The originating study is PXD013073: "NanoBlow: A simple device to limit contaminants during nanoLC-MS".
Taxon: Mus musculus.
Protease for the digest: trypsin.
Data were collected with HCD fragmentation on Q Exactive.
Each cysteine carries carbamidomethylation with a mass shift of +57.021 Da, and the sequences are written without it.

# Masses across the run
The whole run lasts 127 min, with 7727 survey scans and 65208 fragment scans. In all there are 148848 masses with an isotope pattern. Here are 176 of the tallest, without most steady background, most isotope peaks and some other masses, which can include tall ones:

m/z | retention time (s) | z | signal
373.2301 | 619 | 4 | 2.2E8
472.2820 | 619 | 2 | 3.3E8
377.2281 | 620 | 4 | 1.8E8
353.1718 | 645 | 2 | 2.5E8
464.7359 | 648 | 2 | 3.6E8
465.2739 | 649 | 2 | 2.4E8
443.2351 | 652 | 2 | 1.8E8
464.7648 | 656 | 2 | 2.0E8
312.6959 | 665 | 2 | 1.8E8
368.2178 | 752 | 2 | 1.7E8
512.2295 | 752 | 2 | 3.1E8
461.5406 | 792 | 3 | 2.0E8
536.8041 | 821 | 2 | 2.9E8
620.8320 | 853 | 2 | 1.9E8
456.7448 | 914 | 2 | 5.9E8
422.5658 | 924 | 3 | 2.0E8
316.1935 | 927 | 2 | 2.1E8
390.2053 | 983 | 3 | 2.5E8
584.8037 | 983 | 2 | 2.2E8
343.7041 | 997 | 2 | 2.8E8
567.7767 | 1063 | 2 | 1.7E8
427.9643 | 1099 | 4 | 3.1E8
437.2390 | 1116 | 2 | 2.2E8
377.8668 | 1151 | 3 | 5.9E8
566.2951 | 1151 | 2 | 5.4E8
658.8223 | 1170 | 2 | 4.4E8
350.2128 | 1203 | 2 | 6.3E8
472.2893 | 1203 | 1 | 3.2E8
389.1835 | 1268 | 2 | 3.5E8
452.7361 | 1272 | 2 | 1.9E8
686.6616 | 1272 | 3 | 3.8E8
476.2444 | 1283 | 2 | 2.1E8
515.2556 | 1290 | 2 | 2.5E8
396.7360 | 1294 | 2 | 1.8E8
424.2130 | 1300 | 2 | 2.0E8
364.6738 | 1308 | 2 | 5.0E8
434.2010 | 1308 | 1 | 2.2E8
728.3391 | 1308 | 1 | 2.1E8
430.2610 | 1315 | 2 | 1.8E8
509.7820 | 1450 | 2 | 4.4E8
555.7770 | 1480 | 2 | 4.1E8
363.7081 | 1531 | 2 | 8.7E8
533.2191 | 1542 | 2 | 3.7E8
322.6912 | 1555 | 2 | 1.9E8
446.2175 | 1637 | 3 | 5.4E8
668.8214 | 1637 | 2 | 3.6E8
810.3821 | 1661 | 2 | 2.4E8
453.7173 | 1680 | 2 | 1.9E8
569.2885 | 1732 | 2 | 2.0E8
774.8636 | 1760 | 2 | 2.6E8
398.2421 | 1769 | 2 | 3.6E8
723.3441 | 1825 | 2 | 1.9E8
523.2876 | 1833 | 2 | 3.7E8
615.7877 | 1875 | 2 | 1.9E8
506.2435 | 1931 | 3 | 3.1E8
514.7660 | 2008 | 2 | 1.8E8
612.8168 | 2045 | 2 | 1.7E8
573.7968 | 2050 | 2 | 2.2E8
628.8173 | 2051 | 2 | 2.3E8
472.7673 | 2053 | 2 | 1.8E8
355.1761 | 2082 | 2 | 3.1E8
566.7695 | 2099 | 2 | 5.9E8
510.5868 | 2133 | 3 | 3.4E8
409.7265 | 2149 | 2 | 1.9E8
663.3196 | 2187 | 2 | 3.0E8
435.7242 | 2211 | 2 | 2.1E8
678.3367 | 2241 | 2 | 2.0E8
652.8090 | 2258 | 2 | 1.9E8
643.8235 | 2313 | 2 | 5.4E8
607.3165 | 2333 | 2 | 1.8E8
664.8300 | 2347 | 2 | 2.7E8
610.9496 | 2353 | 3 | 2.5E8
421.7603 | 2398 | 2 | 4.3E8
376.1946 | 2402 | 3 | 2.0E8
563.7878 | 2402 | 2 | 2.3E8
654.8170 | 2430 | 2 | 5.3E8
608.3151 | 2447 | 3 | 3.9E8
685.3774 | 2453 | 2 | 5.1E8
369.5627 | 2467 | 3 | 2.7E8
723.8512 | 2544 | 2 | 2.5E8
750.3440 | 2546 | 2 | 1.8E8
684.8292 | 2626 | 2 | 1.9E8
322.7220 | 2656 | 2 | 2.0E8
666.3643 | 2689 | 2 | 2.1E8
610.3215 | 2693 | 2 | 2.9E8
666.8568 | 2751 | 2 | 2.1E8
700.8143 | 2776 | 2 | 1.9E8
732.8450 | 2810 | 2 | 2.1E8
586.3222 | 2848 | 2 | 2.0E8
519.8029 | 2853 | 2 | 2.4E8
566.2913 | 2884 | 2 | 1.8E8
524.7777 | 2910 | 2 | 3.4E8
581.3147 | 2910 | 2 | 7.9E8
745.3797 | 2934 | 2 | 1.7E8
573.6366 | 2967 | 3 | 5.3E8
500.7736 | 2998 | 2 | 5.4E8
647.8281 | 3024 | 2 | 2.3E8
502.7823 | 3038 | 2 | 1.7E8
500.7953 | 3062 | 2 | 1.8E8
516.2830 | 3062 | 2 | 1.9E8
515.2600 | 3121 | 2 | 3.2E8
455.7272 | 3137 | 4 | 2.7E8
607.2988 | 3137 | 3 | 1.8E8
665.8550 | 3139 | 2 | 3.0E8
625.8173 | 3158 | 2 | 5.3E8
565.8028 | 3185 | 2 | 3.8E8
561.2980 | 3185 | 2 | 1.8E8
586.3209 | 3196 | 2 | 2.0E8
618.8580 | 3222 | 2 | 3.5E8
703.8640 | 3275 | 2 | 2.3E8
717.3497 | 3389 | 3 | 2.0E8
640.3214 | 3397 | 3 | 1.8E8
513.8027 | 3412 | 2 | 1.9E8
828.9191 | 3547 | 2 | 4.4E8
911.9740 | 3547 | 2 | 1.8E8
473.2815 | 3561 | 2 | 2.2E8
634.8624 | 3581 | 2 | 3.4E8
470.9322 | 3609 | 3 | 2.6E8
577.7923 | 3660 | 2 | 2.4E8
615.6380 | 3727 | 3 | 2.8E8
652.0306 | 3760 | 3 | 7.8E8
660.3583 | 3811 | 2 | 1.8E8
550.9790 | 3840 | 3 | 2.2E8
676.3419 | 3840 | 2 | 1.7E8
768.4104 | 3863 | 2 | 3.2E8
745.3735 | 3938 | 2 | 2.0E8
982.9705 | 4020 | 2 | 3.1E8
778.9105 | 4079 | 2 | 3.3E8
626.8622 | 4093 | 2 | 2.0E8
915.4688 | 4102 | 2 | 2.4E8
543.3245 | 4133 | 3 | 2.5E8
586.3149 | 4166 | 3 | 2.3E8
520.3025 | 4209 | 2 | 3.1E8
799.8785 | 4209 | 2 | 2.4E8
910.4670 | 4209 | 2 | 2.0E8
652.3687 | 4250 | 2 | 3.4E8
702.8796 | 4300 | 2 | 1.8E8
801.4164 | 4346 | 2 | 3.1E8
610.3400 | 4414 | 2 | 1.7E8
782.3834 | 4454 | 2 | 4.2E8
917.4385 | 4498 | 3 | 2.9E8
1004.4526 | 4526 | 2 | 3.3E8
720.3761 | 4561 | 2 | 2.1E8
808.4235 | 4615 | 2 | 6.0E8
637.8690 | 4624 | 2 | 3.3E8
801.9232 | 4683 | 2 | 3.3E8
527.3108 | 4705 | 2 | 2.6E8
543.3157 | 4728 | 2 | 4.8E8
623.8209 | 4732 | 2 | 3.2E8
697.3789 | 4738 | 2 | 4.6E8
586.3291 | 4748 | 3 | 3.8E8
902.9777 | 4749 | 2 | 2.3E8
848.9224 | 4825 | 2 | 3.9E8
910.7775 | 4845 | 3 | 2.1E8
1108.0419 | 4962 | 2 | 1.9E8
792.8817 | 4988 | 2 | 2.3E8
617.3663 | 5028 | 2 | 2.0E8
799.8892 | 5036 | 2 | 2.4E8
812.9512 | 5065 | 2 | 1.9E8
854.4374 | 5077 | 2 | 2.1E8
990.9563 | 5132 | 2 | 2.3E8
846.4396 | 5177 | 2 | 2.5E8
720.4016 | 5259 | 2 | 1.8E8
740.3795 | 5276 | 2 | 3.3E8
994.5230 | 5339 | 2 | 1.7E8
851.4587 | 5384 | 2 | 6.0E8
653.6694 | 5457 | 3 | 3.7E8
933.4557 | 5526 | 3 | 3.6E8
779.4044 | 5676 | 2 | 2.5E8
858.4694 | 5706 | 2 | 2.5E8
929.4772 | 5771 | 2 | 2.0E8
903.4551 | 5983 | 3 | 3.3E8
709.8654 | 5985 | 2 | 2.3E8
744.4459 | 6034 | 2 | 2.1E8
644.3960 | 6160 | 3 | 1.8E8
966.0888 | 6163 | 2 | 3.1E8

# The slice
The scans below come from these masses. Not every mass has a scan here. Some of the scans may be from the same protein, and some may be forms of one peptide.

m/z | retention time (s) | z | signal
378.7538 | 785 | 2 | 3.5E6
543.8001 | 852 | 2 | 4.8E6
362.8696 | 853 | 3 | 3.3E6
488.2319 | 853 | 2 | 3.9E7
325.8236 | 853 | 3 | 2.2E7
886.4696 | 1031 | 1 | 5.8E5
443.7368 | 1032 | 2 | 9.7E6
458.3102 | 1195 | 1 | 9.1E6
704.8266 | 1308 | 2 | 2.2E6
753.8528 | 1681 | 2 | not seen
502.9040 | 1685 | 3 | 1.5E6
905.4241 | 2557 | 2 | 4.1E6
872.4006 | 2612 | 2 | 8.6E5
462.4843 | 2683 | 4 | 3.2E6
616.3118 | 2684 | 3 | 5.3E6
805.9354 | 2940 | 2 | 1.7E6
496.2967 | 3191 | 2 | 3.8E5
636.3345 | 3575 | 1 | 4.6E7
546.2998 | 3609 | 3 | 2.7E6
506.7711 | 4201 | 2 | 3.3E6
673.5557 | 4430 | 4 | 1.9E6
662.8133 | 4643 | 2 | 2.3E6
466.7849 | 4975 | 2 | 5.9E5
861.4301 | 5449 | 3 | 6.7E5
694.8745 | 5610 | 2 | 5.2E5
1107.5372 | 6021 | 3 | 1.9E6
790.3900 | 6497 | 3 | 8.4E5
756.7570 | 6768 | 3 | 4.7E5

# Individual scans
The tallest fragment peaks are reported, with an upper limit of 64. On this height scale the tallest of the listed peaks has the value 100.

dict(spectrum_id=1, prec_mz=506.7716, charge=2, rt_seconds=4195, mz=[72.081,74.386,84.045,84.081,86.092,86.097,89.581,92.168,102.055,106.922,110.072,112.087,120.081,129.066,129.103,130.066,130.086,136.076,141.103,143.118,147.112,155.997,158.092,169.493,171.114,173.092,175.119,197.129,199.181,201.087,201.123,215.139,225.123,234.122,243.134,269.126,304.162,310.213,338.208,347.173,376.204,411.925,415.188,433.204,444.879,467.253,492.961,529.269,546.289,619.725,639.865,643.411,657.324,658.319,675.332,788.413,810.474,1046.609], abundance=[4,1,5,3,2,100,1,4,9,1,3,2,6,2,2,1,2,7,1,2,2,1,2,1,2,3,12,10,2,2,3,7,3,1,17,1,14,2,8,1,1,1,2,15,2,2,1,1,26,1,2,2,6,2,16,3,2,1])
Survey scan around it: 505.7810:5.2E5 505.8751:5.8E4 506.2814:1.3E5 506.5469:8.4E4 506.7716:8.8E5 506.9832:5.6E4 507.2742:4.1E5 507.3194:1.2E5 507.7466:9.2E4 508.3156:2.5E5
Peak labels: y1 +R = 175.12 | y2 +E = 304.16 | y3 +E = 433.20 | y4 +L = 546.29 | y5 +E = 675.33 | y6 +L = 788.41 | b2 +(pyro)-QI = 225.12 | b3 +L = 338.21 | b4 +E = 467.25 | y1-17 = 158.09 | y5-18 = 657.32 | a1 = 84.05 | a2 = 197.13 | a3 = 310.21 | int LE-28 = 215.14 | int LE = 243.13 | imm L/I = 86.10 | imm E = 102.06 | imm R-17 = 112.09
Rank 1: (pyro)-QILELEER (very high)
Protein: Alpha-internexin (Ina, P46660)

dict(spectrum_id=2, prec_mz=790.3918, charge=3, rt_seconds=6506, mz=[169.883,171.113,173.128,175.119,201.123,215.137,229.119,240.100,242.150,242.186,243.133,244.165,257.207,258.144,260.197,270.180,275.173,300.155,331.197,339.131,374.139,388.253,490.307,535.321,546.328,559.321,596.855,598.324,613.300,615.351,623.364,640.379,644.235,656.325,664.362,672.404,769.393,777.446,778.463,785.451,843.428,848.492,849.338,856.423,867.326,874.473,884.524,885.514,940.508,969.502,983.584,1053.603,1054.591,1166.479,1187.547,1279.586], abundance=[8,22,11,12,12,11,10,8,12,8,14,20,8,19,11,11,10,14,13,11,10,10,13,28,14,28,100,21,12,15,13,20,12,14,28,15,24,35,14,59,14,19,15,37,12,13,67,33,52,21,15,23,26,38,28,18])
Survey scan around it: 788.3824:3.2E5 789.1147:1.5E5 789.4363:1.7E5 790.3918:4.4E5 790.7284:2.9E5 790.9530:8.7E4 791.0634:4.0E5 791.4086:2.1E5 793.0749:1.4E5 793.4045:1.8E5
Peak labels: -
Rank 1: no reliable match

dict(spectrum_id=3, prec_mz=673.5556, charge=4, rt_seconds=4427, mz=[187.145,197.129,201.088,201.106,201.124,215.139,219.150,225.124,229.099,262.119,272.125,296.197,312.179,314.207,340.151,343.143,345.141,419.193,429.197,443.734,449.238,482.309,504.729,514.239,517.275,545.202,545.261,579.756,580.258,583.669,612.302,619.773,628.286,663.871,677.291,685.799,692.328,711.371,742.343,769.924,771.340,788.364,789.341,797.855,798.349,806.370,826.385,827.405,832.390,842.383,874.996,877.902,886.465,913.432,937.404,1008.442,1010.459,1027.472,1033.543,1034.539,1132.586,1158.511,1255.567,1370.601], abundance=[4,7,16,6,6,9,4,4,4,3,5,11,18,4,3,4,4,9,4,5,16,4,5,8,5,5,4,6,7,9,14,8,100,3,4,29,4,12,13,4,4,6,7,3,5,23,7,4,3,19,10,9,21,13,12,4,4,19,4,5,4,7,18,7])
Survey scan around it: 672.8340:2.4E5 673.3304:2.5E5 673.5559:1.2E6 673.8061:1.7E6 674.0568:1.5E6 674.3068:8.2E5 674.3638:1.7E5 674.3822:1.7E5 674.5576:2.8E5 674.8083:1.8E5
Peak labels: y2 +HR = 312.18 | y3 +H = 449.24 | y3(2+) = 225.12 | y4 +Y = 612.30 | y5 +V = 711.37 | y7 +SD = 913.43 | y8 +N = 1027.47 | y8(2+) = 514.24 | y9 +M = 1158.51 | y9(2+) = 579.76 | y10 +P = 1255.57 | y10(2+) = 628.29 | y10(3+) = 419.19 | y11 +D = 1370.60 | y11(2+) = 685.80 | y12(2+) +I = 742.34 | y14(2+) +AE = 842.38 | y15(2+) +A = 877.90 | b2 +LS = 201.12 | b5 +TQD = 545.26 | b6 +F = 692.33 | b7 +N = 806.37 | b8 +M = 937.40 | b9 +A = 1008.44 | y10-17(2+) = 619.77 | y11-17(2+) = 677.29 | y13-18(2+) = 797.86 | y13-17(2+) = 798.35 | b7-18 = 788.36 | b7-17 = 789.34 | int AE = 201.09 | int PM-28 = 201.11 | int PM = 229.10 | int FN = 262.12 | int AAE = 272.13 | int PMN = 343.14 | int TQD = 345.14 | int AEID = 429.20 | int PMNSD = 545.20 | y9(2+)+i = 580.26
Rank 1: LSTQDFNMAAEIDPMNSDVYHHR (very high)
Protein: Mitochondrial import receptor subunit TOM70 (Tomm70, Q9CZW5)

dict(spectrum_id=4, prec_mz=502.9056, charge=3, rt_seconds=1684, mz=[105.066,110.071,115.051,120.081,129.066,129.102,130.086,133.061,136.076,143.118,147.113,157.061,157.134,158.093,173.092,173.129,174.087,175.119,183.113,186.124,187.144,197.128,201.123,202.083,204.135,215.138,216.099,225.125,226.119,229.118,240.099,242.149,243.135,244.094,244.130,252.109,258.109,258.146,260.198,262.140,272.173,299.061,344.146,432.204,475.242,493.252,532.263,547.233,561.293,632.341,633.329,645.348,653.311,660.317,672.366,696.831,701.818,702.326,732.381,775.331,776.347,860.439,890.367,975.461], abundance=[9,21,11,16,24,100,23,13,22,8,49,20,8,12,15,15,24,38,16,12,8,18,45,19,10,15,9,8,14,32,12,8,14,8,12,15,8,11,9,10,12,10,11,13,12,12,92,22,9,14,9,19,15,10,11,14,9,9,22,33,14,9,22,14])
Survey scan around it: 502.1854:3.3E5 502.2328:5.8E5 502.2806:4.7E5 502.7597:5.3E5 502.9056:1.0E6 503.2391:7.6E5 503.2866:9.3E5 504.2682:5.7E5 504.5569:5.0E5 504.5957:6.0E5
Peak labels: y1 +R = 175.12 | y3 +NW = 475.24 | y4 +G = 532.26 | y5 +L = 645.35 | y6 +S = 732.38 | y7 +Q = 860.44 | y8 +D = 975.46 | y11(2+) +SDK = 653.31 | y12(2+) +S = 696.83 | b2 +NS = 202.08 | b7 = 775.33 | y1-17 = 158.09 | b5-17(2+) = 258.11 | a2 = 174.09 | int SLG = 258.15
Rank 1: NSSDKDQSLGNWR (very high)
Protein: Lamin-B2 (Lmnb2, P21619)
Probably mixed in: LDDLDCPR [z=2] - b2 = 229.12 | y2 = 272.17 | b3 = 344.15 | y3 = 432.20 | y4 = 547.23 | y5 = 660.32 | y7 = 890.37

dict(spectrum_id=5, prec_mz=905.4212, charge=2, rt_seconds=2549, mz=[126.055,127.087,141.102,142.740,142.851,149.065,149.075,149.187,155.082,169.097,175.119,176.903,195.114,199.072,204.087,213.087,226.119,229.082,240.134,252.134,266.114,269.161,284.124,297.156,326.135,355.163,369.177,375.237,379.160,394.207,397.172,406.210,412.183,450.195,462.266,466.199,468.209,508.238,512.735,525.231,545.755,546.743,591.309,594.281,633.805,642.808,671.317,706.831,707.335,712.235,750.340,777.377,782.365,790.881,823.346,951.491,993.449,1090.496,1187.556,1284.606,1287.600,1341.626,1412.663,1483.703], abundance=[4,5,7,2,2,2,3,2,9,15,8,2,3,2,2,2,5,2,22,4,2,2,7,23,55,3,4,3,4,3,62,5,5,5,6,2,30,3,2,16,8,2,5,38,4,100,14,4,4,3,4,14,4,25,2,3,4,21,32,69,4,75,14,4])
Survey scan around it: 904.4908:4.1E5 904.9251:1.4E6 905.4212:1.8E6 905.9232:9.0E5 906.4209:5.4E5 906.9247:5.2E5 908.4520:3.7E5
Peak labels: y1 +R = 175.12 | y9 = 1090.50 | y9(2+) = 545.76 | y10 +P = 1187.56 | y10(2+) = 594.28 | y11 +P = 1284.61 | y11(2+) = 642.81 | y12 +G = 1341.63 | y12(2+) = 671.32 | y13 +A = 1412.66 | y13(2+) = 706.83 | b2-18 = 155.08 | b13-18 = 1287.60 | y13(2+)+i = 707.34
Rank 1: ATQPAGPPAQ(deam)PCQLCGR (low) / ATQPAGPPAQPCQ(deam)LCGR (very low)
Same sequence; the site is what is uncertain.
Protein: Zinc finger protein 428 (Znf428, Q8C1M2), if the peptide is right

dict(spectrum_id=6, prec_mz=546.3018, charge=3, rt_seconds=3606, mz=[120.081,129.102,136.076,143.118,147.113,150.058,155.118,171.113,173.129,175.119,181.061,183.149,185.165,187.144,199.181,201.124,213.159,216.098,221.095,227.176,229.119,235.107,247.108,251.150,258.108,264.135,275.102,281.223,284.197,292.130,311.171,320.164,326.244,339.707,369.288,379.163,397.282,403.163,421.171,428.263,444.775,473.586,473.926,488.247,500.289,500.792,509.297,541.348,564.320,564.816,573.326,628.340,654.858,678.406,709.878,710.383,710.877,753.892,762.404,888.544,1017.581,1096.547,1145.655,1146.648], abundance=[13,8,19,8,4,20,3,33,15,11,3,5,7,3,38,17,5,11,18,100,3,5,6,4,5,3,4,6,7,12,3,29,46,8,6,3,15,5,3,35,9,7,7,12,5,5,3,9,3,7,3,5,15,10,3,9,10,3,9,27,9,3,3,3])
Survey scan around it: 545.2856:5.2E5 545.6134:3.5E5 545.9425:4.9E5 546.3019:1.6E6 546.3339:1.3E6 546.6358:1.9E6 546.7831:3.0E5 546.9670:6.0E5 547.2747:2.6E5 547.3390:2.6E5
Peak labels: y1 +R = 175.12 | y4 +PGV = 428.26 | y5 +L = 541.35 | y6 +H = 678.41 | y6(2+) = 339.71 | y8 +PI = 888.54 | y8(2+) = 444.78 | y9 +E = 1017.58 | y9(2+) = 509.30 | y10 +Q = 1145.66 | y10(2+) = 573.33 | y11(2+) +Y = 654.86 | y13(2+) +SQ = 762.40 | b2 +LS = 201.12 | b9 = 1096.55 | y9-18(2+) = 500.29 | y10-18(2+) = 564.32 | y10-17(2+) = 564.82 | y12-18(2+) = 709.88 | y13-17(2+) = 753.89 | b3-18 = 311.17 | a2 = 173.13 | int SQY = 379.16 | int YQE-18 = 403.16 | int YQE = 421.17 | imm Y = 136.08 | y9-18(2+)+i = 500.79
Rank 1: LSQYQEPIHLPGVR (very high)
Protein: Propionyl-CoA carboxylase alpha chain, mitochondrial (Pcca, Q91ZA3)

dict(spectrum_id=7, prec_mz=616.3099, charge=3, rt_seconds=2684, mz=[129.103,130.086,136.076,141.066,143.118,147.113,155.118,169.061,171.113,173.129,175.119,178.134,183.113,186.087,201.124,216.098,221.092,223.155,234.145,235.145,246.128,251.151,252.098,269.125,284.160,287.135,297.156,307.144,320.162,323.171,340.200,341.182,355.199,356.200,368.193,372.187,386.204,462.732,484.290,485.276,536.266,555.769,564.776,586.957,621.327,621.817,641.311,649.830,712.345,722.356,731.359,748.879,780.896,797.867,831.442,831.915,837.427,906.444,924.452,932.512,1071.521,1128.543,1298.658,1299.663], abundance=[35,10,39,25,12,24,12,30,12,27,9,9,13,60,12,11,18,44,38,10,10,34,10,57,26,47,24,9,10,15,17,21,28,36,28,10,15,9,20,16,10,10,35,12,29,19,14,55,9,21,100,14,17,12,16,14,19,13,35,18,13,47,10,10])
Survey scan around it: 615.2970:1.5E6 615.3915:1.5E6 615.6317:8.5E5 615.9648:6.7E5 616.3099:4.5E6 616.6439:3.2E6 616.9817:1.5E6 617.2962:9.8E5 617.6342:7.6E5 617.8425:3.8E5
Peak labels: y1 +K = 147.11 | y2 +S = 234.15 | y4 +HL = 484.29 | y7 +SEH = 837.43 | y8 +S = 924.45 | y8(2+) = 462.73 | y9 +F = 1071.52 | y9(2+) = 536.27 | y10 +G = 1128.54 | y10(2+) = 564.78 | y11(2+) +L = 621.33 | y12 +G = 1298.66 | y12(2+) = 649.83 | y13(2+) +Y = 731.36 | y14(2+) +V = 780.90 | b2 +AN = 186.09 | b3 +T = 287.14 | b4 +V = 386.20 | y1-18 = 129.10 | y1-17 = 130.09 | y10-18(2+) = 555.77 | y12-17(2+) = 641.31 | y13-18(2+) = 722.36 | b2-17 = 169.06 | b3-18 = 269.13 | b4-18 = 368.19 | b9-17 = 906.44 | int GL-28 = 143.12 | int GL = 171.11 | int TV-28 = 173.13 | int TV-18 = 183.11 | int TV = 201.12 | int NT = 216.10 | int YG = 221.09 | int HL-28 = 223.16 | int HL = 251.15 | int VYG = 320.16 | imm Y = 136.08 | y2+i = 235.15 | y12+i = 1299.66
Rank 1: ANTVYGLGFSSEHHLSK (very high)
Protein: Homer protein homolog 1 (Homer1, Q9Z2Y3)

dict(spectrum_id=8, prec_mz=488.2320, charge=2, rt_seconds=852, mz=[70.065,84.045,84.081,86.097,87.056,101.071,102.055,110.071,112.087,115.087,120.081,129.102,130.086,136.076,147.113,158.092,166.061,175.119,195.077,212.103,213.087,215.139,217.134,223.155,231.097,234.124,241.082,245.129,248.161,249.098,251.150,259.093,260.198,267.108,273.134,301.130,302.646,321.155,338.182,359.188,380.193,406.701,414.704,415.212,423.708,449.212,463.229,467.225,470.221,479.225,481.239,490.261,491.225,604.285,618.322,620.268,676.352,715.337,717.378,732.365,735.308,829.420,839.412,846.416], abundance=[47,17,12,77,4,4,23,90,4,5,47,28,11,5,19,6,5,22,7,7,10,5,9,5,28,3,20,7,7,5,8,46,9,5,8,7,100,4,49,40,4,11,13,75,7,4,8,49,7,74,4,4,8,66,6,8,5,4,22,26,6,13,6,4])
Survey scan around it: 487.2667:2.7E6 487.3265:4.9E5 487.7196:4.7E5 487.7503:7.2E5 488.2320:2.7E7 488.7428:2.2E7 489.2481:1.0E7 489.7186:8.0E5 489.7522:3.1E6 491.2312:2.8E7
Peak labels: y1 +R = 175.12 | y2 +Y = 338.18 | y3 +E = 467.23 | y4 +H = 604.29 | y4(2+) = 302.65 | y5(2+) +I = 359.19 | y6 +E = 846.42 | y6(2+) = 423.71 | b2 +EE = 259.09 | y1-17 = 158.09 | y2-17 = 321.16 | y3-18 = 449.21 | y6-18(2+) = 414.70 | b2-18 = 241.08 | b4-18 = 491.23 | b5-18 = 620.27 | a1 = 102.06 | a2 = 231.10 | prec-18(2+) = 479.23 | int IH-28 = 223.16 | int HE-18 = 249.10 | int IH = 251.15 | int HE = 267.11 | int EIH = 380.19 | imm E-18 = 84.05 | imm L/I = 86.10 | imm H = 110.07 | imm R-17 = 112.09 | imm Y = 136.08
Rank 1: EEIHEYR (very high)
Protein: Alpha-internexin (Ina, P46660)

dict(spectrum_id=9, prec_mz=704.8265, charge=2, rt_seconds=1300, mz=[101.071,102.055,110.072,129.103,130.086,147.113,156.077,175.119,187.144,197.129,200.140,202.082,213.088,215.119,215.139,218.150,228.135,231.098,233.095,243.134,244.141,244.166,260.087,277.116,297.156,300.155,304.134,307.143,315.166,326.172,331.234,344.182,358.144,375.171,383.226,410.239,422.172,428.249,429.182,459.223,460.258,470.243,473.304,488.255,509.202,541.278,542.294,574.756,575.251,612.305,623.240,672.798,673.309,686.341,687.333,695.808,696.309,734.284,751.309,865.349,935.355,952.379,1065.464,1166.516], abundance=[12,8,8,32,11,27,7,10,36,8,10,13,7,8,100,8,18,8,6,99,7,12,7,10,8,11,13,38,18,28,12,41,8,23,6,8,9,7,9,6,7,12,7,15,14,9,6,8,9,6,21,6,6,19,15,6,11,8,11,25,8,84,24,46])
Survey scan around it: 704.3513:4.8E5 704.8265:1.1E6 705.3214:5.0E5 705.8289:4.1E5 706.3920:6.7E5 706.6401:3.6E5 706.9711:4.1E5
Peak labels: y1 +K = 147.11 | y2 +C = 307.14 | y3 +D = 422.17 | y4 +S = 509.20 | y5 +N = 623.24 | y6 +Q = 751.31 | y7 +N = 865.35 | y8 +S = 952.38 | y9 +L = 1065.46 | y10 +T = 1166.52 | b2 +LE = 243.13 | b3 +T = 344.18 | y1-18 = 129.10 | y1-17 = 130.09 | y6-17 = 734.28 | y8-17 = 935.36 | y10-18(2+) = 574.76 | y10-17(2+) = 575.25 | b3-18 = 326.17 | a2 = 215.14 | prec-17(2+) = 696.31 | int SN = 202.08 | int ET-18 = 213.09 | int ET = 231.10 | int LSN-18 = 297.16 | int LSN = 315.17 | imm Q = 101.07 | imm E = 102.06
Rank 1: LETLSNQNSDCK (very high)
Protein: ERC protein 2 (Erc2, Q6PH08)

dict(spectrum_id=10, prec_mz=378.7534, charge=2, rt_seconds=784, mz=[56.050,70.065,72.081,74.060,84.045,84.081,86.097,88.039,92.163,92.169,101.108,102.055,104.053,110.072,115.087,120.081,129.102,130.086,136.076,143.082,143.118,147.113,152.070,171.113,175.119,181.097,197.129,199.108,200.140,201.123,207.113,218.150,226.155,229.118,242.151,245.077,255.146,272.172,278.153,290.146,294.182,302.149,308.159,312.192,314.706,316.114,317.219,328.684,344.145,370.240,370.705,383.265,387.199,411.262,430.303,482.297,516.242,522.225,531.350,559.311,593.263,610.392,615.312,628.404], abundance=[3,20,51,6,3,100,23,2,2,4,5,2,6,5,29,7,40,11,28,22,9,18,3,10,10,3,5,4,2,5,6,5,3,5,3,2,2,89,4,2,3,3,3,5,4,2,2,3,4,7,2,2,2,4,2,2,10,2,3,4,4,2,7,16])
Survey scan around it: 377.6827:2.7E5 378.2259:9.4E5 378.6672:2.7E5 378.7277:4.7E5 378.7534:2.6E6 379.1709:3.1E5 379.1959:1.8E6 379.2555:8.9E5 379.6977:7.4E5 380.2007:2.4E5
Peak labels: y1 +K = 147.11 | y2 +A = 218.15 | y3 +V = 317.22 | y4 +L = 430.30 | y5 +T = 531.35 | y6 +P = 628.40 | y6(2+) = 314.71 | b2 +KP = 226.16 | b6 = 610.39 | y1-18 = 129.10 | y1-17 = 130.09 | y2-18 = 200.14 | y2-17 = 201.12 | a1 = 101.11 | prec-17(2+) = 370.24 | int PTL-18 = 294.18 | int PTL = 312.19 | int PTLV = 411.26 | int PTLVA = 482.30 | imm P = 70.07 | imm V = 72.08 | imm T = 74.06 | imm K-17 = 84.08 | imm L/I = 86.10
Rank 1: KPTLVAK (very high)
Protein: Isoform 3 of Elongation factor 1-delta (Eef1d, P57776-3) (or a close relative)

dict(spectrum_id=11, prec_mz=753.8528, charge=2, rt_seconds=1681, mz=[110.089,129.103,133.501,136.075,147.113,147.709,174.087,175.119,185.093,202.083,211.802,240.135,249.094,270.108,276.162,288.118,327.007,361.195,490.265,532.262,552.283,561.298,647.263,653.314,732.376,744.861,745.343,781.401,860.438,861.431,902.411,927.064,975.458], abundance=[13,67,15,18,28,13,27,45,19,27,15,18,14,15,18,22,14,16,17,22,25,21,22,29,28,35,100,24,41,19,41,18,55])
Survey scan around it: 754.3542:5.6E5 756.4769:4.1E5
The same neutral mass as scan 4, at another charge and at about the same time. Recurring here: scan 4's b2, y1, y4, y6, y7, y8 and y11(2+).
Peak labels: y1 +R = 175.12 | y2 +W = 361.20 | y4 +GN = 532.26 | y6 +SL = 732.38 | y7 +Q = 860.44 | y8 +D = 975.46 | y9(2+) +K = 552.28 | y11(2+) +SD = 653.31 | b2 +NS = 202.08 | b6 = 647.26 | a2 = 174.09 | prec-17(2+) = 745.34
Rank 1: NSSDKDQSLGNWR (very high)
Protein: Lamin-B2 (Lmnb2, P21619)

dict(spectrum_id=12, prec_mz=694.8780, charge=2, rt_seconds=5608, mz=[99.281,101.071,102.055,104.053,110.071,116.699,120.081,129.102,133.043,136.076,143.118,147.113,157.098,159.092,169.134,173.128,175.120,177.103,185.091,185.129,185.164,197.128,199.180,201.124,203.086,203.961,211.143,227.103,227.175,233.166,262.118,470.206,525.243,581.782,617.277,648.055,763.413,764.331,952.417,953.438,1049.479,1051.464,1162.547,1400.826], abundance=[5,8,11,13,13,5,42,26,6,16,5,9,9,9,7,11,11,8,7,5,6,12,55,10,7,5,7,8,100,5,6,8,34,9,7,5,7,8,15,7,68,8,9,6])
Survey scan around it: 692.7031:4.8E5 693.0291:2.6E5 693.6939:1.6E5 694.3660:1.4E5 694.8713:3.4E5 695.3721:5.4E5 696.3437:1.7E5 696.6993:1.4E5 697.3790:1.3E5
Peak labels: y1 +K = 147.11 | y3 +CY = 470.21 | y4 +F = 617.28 | y5 +F = 764.33 | y7 +ST = 952.42 | y8 +P = 1049.48 | y8(2+) = 525.24 | y9 +L = 1162.55 | y9(2+) = 581.78 | b2 +LL = 227.18 | y1-18 = 129.10 | a2 = 199.18 | int PS-28 = 157.10 | int PS = 185.09 | int LP = 211.14 | imm F = 120.08 | imm C(cam) = 133.04 | imm Y = 136.08
Rank 1: LLLPSTFFCYK (high)
Protein: E3 SUMO-protein ligase RanBP2 (Ranbp2, Q9ERU9)

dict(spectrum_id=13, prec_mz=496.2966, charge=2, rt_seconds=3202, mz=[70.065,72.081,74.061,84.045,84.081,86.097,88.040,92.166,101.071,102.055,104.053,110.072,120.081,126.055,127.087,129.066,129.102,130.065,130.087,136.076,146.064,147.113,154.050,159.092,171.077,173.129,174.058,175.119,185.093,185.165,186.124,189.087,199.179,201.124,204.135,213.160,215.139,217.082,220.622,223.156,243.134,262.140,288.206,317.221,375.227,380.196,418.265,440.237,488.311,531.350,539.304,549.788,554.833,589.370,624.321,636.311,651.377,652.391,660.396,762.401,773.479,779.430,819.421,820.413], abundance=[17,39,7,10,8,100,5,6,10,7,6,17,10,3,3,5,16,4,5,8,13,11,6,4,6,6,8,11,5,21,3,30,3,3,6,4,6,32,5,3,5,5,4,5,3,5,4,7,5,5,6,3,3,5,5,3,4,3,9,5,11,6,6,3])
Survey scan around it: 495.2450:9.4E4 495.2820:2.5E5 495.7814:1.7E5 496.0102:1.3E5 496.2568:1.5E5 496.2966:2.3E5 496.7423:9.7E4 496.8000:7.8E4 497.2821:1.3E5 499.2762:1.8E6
Peak labels: y1 +K = 147.11 | y2 +D = 262.14 | y3 +L = 375.23 | y4 +L = 488.31 | y5 +Y = 651.38 | y6 +Q = 779.43 | b2 +VI = 213.16 | y1-18 = 129.10 | y1-17 = 130.09 | y6-17 = 762.40 | a2 = 185.17 | imm V = 72.08 | imm Q-17 = 84.05 | imm K-17 = 84.08 | imm L/I = 86.10 | imm D = 88.04 | imm Q = 101.07 | imm Y = 136.08
Rank 1: VIQYLLDK (very high)
Protein: Ras-specific guanine nucleotide-releasing factor 2 (Rasgrf2, P70392)
Probably mixed in: SELELTLGK [z=2] - y2 = 204.14 | b2 = 217.08 | y3 = 317.22 | y4 = 418.27 | y5 = 531.35 | y6 = 660.40 | y7 = 773.48

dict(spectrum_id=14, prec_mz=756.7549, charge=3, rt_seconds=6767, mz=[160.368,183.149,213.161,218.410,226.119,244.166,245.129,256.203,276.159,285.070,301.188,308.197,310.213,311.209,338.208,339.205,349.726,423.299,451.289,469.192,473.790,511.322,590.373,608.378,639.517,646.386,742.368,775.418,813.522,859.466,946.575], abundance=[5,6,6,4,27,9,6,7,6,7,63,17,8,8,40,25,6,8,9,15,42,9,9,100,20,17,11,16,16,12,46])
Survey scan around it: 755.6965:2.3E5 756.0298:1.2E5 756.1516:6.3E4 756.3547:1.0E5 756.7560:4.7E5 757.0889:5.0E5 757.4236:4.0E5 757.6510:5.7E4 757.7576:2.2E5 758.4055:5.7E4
Peak labels: y3 +PGK = 301.19 | y5 +PL = 511.32 | y6 +P = 608.38 | y10 = 946.58 | y10(2+) = 473.79 | y17(2+) = 775.42 | b3 +(pyro)-QIL = 338.21 | b4 +L = 451.29 | b9-18 = 859.47 | a3 = 310.21 | a4 = 423.30 | int PGA = 226.12 | int LPP = 308.20 | int PGAL = 339.21
Rank 1: (pyro)-QILLGPNTGLSGGMPGALPPLPGK (high)
Protein: Mitochondrial import receptor subunit TOM22 homolog (Tomm22, Q9CPQ3)

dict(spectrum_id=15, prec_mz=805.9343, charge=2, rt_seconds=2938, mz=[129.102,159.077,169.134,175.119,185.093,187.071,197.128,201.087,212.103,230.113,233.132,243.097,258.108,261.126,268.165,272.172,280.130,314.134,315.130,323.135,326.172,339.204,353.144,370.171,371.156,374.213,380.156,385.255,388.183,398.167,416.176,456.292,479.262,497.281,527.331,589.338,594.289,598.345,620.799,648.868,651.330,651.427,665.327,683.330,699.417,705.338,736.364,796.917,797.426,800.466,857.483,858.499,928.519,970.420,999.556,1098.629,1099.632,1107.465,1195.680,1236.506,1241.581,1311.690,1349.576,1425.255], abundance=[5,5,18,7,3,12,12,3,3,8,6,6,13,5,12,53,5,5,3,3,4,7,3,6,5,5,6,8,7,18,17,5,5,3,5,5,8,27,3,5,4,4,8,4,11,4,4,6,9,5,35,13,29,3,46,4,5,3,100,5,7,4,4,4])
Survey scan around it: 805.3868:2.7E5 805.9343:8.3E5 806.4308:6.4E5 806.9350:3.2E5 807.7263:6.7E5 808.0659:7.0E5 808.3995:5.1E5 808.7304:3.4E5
Peak labels: y1 +R = 175.12 | y2 +P = 272.17 | y3 +I = 385.26 | y4 +A = 456.29 | y5 +A = 527.33 | y7 +TA = 699.42 | y8 +T = 800.47 | y9 +G = 857.48 | y10 +A = 928.52 | y11 +A = 999.56 | y12 +V = 1098.63 | y13 +P = 1195.68 | y13(2+) = 598.35 | y14(2+) +T = 648.87 | b2 +GE = 187.07 | b3 +A = 258.11 | b4 +G = 315.13 | b5 +T = 416.18 | b8 +PVA = 683.33 | y13-18(2+) = 589.34 | b5-18 = 398.17 | b7-18 = 594.29 | b8-18 = 665.33 | b9-18 = 736.36 | a2 = 159.08 | a3 = 230.11 | a5 = 388.18 | prec-18(2+) = 796.92 | int PV-28 = 169.13 | int PV = 197.13 | int EA = 201.09 | int PVA = 268.17 | int PVAA = 339.20 | prec-18(2+)+i = 797.43 | y12+i = 1099.63
Rank 1: GEAGTPVAAGTTAAAIPR (very high)
Protein: Numb-like protein (Numbl, O08919)

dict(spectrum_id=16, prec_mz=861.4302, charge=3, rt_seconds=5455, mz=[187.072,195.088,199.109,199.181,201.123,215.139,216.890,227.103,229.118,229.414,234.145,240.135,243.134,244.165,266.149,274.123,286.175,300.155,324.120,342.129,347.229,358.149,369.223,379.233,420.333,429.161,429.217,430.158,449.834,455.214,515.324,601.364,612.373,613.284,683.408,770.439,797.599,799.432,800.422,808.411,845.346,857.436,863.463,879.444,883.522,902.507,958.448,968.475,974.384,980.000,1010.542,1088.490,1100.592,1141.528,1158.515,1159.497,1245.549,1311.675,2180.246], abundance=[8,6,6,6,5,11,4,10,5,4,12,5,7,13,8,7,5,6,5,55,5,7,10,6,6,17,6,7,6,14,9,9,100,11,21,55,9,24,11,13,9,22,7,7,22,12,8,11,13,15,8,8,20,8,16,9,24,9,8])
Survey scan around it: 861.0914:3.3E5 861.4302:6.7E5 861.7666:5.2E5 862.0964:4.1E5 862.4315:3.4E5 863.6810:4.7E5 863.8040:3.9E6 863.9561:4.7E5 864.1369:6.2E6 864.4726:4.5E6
Peak labels: y2 +SK = 234.15 | y3 +L = 347.23 | y5 +PA = 515.32 | y6 +P = 612.37 | y7 +A = 683.41 | y8 +S = 770.44 | y9 +L = 883.52 | b2 +EL = 243.13 | b3 +G = 300.16 | b8 = 845.35 | b9 +E = 974.38 | b11 +LA = 1158.52 | b12 +S = 1245.55 | y4-17(2+) = 201.12 | a2 = 215.14 | int GE = 187.07 | int PE-28 = 199.11 | int PE = 227.10 | int DL = 229.12 | int APP = 266.15 | int PED-18 = 324.12 | int PED = 342.13 | int PPAL = 379.23 | int SPED = 429.16 | int PEDL = 455.21
Rank 1: ELGEGEETELASPEDLLSAPPALSK (very high)
Protein: Reticulophagy regulator 2 (Retreg2, Q6NS82)

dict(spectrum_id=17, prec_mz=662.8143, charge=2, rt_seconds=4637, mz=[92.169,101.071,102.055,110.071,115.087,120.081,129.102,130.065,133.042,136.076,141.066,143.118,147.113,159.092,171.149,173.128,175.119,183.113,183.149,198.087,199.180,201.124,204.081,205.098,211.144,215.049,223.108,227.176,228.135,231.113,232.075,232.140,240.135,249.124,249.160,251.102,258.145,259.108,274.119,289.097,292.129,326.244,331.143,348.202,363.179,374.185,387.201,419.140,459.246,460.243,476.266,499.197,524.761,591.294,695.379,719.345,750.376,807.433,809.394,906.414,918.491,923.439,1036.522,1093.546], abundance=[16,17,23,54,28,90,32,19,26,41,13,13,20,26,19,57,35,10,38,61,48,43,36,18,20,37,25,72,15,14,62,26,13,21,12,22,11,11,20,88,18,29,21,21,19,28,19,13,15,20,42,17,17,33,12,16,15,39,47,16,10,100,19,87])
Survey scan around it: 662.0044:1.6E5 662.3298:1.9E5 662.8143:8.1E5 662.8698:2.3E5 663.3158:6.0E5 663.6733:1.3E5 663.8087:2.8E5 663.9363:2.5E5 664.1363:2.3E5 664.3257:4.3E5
Peak labels: y1 +R = 175.12 | y2 +G = 232.14 | y3 +M = 363.18 | y4 +L = 476.27 | y5 +D = 591.29 | y7 +FA = 809.39 | y8 +N = 923.44 | y9 +L = 1036.52 | y10 +G = 1093.55 | b2 +AC = 232.08 | b3 +G = 289.10 | y8-17 = 906.41 | b5-17 = 499.20 | a2 = 204.08 | int CGL = 331.14 | imm F = 120.08 | imm C(cam) = 133.04
Rank 1: ACGLNFADLMGR (very high)
Protein: Synaptic vesicle membrane protein VAT-1 homolog (Vat1, Q62465)

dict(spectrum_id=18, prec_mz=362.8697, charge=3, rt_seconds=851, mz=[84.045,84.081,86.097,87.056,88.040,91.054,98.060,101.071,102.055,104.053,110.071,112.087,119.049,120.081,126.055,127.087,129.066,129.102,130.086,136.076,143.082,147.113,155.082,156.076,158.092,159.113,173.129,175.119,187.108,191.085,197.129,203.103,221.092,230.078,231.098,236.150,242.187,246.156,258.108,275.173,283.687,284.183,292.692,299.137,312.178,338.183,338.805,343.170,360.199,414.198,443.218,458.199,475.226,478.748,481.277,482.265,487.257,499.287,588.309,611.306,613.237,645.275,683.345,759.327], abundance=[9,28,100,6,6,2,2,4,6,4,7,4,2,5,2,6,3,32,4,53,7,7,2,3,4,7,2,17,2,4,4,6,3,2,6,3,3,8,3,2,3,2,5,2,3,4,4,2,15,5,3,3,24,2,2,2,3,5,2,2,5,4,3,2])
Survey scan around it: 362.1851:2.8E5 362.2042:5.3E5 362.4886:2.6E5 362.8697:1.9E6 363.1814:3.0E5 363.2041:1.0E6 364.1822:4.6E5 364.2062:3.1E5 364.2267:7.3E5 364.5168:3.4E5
Peak labels: y1 +R = 175.12 | y2 +A = 246.16 | y3 +N = 360.20 | y4 +D = 475.23 | y5 +I = 588.31 | y8(2+) +KQE = 487.26 | b2 +LK = 242.19 | b4 +QE = 499.29 | y1-17 = 158.09 | y3-17 = 343.17 | y4-17 = 458.20 | y8-17(2+) = 478.75 | b4-18 = 481.28 | b4-17 = 482.27 | int DN = 230.08 | int QE = 258.11 | int IDNA = 414.20 | imm E-18 = 84.05 | imm K-17 = 84.08 | imm L/I = 86.10 | imm N = 87.06 | imm D = 88.04 | imm Q = 101.07 | imm E = 102.06 | imm R-17 = 112.09
Rank 1: LKQEIDNAR (very high)
Protein: Homer protein homolog 1 (Homer1, Q9Z2Y3)

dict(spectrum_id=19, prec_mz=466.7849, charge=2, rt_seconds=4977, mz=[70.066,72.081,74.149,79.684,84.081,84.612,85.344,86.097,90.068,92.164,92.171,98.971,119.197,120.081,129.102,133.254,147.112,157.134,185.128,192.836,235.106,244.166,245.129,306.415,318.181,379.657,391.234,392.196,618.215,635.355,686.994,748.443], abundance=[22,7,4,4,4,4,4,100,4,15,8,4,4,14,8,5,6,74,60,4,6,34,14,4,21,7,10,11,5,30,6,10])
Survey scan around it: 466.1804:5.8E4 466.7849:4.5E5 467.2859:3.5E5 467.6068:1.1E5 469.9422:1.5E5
Peak labels: y1 +K = 147.11 | y2 +P = 244.17 | y3 +F = 391.23 | y5 +PF = 635.36 | y5(2+) = 318.18 | y6 +L = 748.44 | b2 +AI = 185.13 | y1-18 = 129.10 | a2 = 157.13 | int PF = 245.13 | int PFF = 392.20 | imm P = 70.07 | imm K-17 = 84.08 | imm L/I = 86.10 | imm F = 120.08
Rank 1: AILPFFPK (very high)
Protein: Angiotensin-converting enzyme (Ace, P09470)

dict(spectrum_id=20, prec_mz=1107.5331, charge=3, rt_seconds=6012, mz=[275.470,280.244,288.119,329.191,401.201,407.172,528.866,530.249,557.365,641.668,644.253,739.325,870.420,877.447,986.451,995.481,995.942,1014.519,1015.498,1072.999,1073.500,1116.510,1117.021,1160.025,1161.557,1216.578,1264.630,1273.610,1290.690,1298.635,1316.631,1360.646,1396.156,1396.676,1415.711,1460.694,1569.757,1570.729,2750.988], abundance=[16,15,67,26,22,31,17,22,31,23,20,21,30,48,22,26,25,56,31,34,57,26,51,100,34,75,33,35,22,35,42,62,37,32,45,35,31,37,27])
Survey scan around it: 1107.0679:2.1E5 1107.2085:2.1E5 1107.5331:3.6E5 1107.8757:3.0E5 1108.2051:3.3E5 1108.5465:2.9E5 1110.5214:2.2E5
Peak labels: -
Rank 1: none found

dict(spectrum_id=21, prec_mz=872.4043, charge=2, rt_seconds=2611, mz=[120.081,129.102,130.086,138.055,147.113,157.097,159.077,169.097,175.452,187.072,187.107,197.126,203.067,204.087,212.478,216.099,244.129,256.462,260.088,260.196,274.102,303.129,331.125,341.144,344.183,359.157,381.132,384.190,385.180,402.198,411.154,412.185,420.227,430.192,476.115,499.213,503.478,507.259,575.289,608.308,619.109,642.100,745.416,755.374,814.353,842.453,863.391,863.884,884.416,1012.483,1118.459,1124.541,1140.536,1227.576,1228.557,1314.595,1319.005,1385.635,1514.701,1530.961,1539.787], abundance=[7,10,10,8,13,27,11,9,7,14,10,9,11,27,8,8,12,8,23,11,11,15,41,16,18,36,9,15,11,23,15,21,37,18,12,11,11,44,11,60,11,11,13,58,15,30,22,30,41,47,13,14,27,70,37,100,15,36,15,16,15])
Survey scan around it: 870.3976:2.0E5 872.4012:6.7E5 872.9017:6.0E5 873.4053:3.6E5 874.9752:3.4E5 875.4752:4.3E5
Peak labels: y1 +K = 147.11 | y2 +L = 260.20 | y3 +C = 420.23 | y4 +S = 507.26 | y5 +T = 608.31 | y6 +F = 755.37 | y7 +E = 884.42 | y8 +Q = 1012.48 | y9 +Q = 1140.54 | y10 +S = 1227.58 | y11 +S = 1314.60 | y12 +A = 1385.64 | b2 +VG = 157.10 | b3 +S = 244.13 | b4 +D = 359.16 | b5 +A = 430.19 | y1-17 = 130.09 | y15-17(2+) = 814.35 | b4-18 = 341.14 | b5-18 = 412.19 | b6-18 = 499.21 | a2 = 129.10 | a5 = 402.20 | prec-18(2+) = 863.39 | prec-17(2+) = 863.88 | int AS = 159.08 | int DA = 187.07 | int SD = 203.07 | int SQ = 216.10 | int GSD = 260.09 | int SDA = 274.10 | int SSQ = 303.13 | int GSDA = 331.13 | imm F = 120.08
Rank 1: VGSDASSQQEFTSCLK (very high)
Protein: Peroxisomal biogenesis factor 19 (Pex19, Q8VCI5)

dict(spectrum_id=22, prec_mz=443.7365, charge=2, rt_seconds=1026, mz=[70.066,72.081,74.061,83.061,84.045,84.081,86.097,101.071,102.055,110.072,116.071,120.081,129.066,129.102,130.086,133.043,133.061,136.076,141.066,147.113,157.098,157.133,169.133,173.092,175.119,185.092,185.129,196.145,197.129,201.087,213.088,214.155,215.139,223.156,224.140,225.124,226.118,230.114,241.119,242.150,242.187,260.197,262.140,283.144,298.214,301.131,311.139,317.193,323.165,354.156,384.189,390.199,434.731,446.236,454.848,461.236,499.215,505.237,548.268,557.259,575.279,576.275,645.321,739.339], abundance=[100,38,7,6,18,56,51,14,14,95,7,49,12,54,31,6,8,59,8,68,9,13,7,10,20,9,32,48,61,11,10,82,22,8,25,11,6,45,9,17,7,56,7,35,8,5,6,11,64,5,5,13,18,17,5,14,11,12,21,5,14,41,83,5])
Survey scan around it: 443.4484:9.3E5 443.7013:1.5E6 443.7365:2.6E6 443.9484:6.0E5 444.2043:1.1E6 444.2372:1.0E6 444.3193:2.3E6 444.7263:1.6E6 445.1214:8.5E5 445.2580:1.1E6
Peak labels: y1 +K = 147.11 | y2 +D = 262.14 | y4 +GA = 390.20 | y5 +A = 461.24 | y6 +S = 548.27 | y7 +P = 645.32 | y7(2+) = 323.17 | b2 +QL = 242.15 | y1-18 = 129.10 | y1-17 = 130.09 | b2-18 = 224.14 | b2-17 = 225.12 | a1 = 101.07 | a2 = 214.16 | prec-18(2+) = 434.73 | int PSAGA = 384.19 | int PSAGAD = 499.22 | imm P = 70.07 | imm Q-17 = 84.05 | imm K-17 = 84.08 | imm L/I = 86.10
Rank 1: QLPSAGADK (very high)
Protein: Alpha-endosulfine (Ensa, P60840)

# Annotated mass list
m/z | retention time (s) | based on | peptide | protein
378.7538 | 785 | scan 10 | KPTLVAK | Eef1d (or a close relative)
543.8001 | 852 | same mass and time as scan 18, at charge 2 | LKQEIDNAR | Homer1
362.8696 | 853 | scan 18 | LKQEIDNAR | Homer1
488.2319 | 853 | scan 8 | EEIHEYR | Ina
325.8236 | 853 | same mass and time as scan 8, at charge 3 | EEIHEYR | Ina
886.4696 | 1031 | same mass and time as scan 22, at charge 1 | QLPSAGADK | Ensa
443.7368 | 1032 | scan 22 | QLPSAGADK | Ensa
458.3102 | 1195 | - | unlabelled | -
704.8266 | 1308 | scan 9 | LETLSNQNSDCK | Erc2
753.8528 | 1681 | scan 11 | NSSDKDQSLGNWR | Lmnb2
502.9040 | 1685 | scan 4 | NSSDKDQSLGNWR | Lmnb2
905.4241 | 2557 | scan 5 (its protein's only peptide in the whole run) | ATQPAGPPAQ(deam)PCQLCGR (only a guess) | Znf428, if the peptide is right (rests on one peptide)
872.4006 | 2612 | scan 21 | VGSDASSQQEFTSCLK | Pex19
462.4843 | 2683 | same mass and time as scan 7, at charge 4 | ANTVYGLGFSSEHHLSK | Homer1
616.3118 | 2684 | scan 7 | ANTVYGLGFSSEHHLSK | Homer1
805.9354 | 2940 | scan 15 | GEAGTPVAAGTTAAAIPR | Numbl
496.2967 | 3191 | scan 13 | VIQYLLDK | Rasgrf2
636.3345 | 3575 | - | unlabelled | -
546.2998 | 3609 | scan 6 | LSQYQEPIHLPGVR | Pcca
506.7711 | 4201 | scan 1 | (pyro)-QILELEER | Ina
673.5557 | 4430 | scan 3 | LSTQDFNMAAEIDPMNSDVYHHR | Tomm70
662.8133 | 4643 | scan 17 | ACGLNFADLMGR | Vat1
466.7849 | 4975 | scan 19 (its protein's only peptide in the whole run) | AILPFFPK | Ace (rests on one peptide)
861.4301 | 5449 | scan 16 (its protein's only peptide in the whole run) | ELGEGEETELASPEDLLSAPPALSK | Retreg2 (rests on one peptide)
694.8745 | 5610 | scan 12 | LLLPSTFFCYK | Ranbp2
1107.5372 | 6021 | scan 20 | unlabelled | -
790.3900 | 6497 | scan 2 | unlabelled | -
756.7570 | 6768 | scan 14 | (pyro)-QILLGPNTGLSGGMPGALPPLPGK | Tomm22

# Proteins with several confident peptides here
- Scans 1 and 8: 2 peptides of Alpha-internexin (Ina, P46660). These scans cover residues 310-316 and 339-346 of its 501 residues.
- Scans 7 and 18: 2 peptides of Homer protein homolog 1 (Homer1, Q9Z2Y3). These scans cover residues 82-98 and 282-290 of its 366 residues.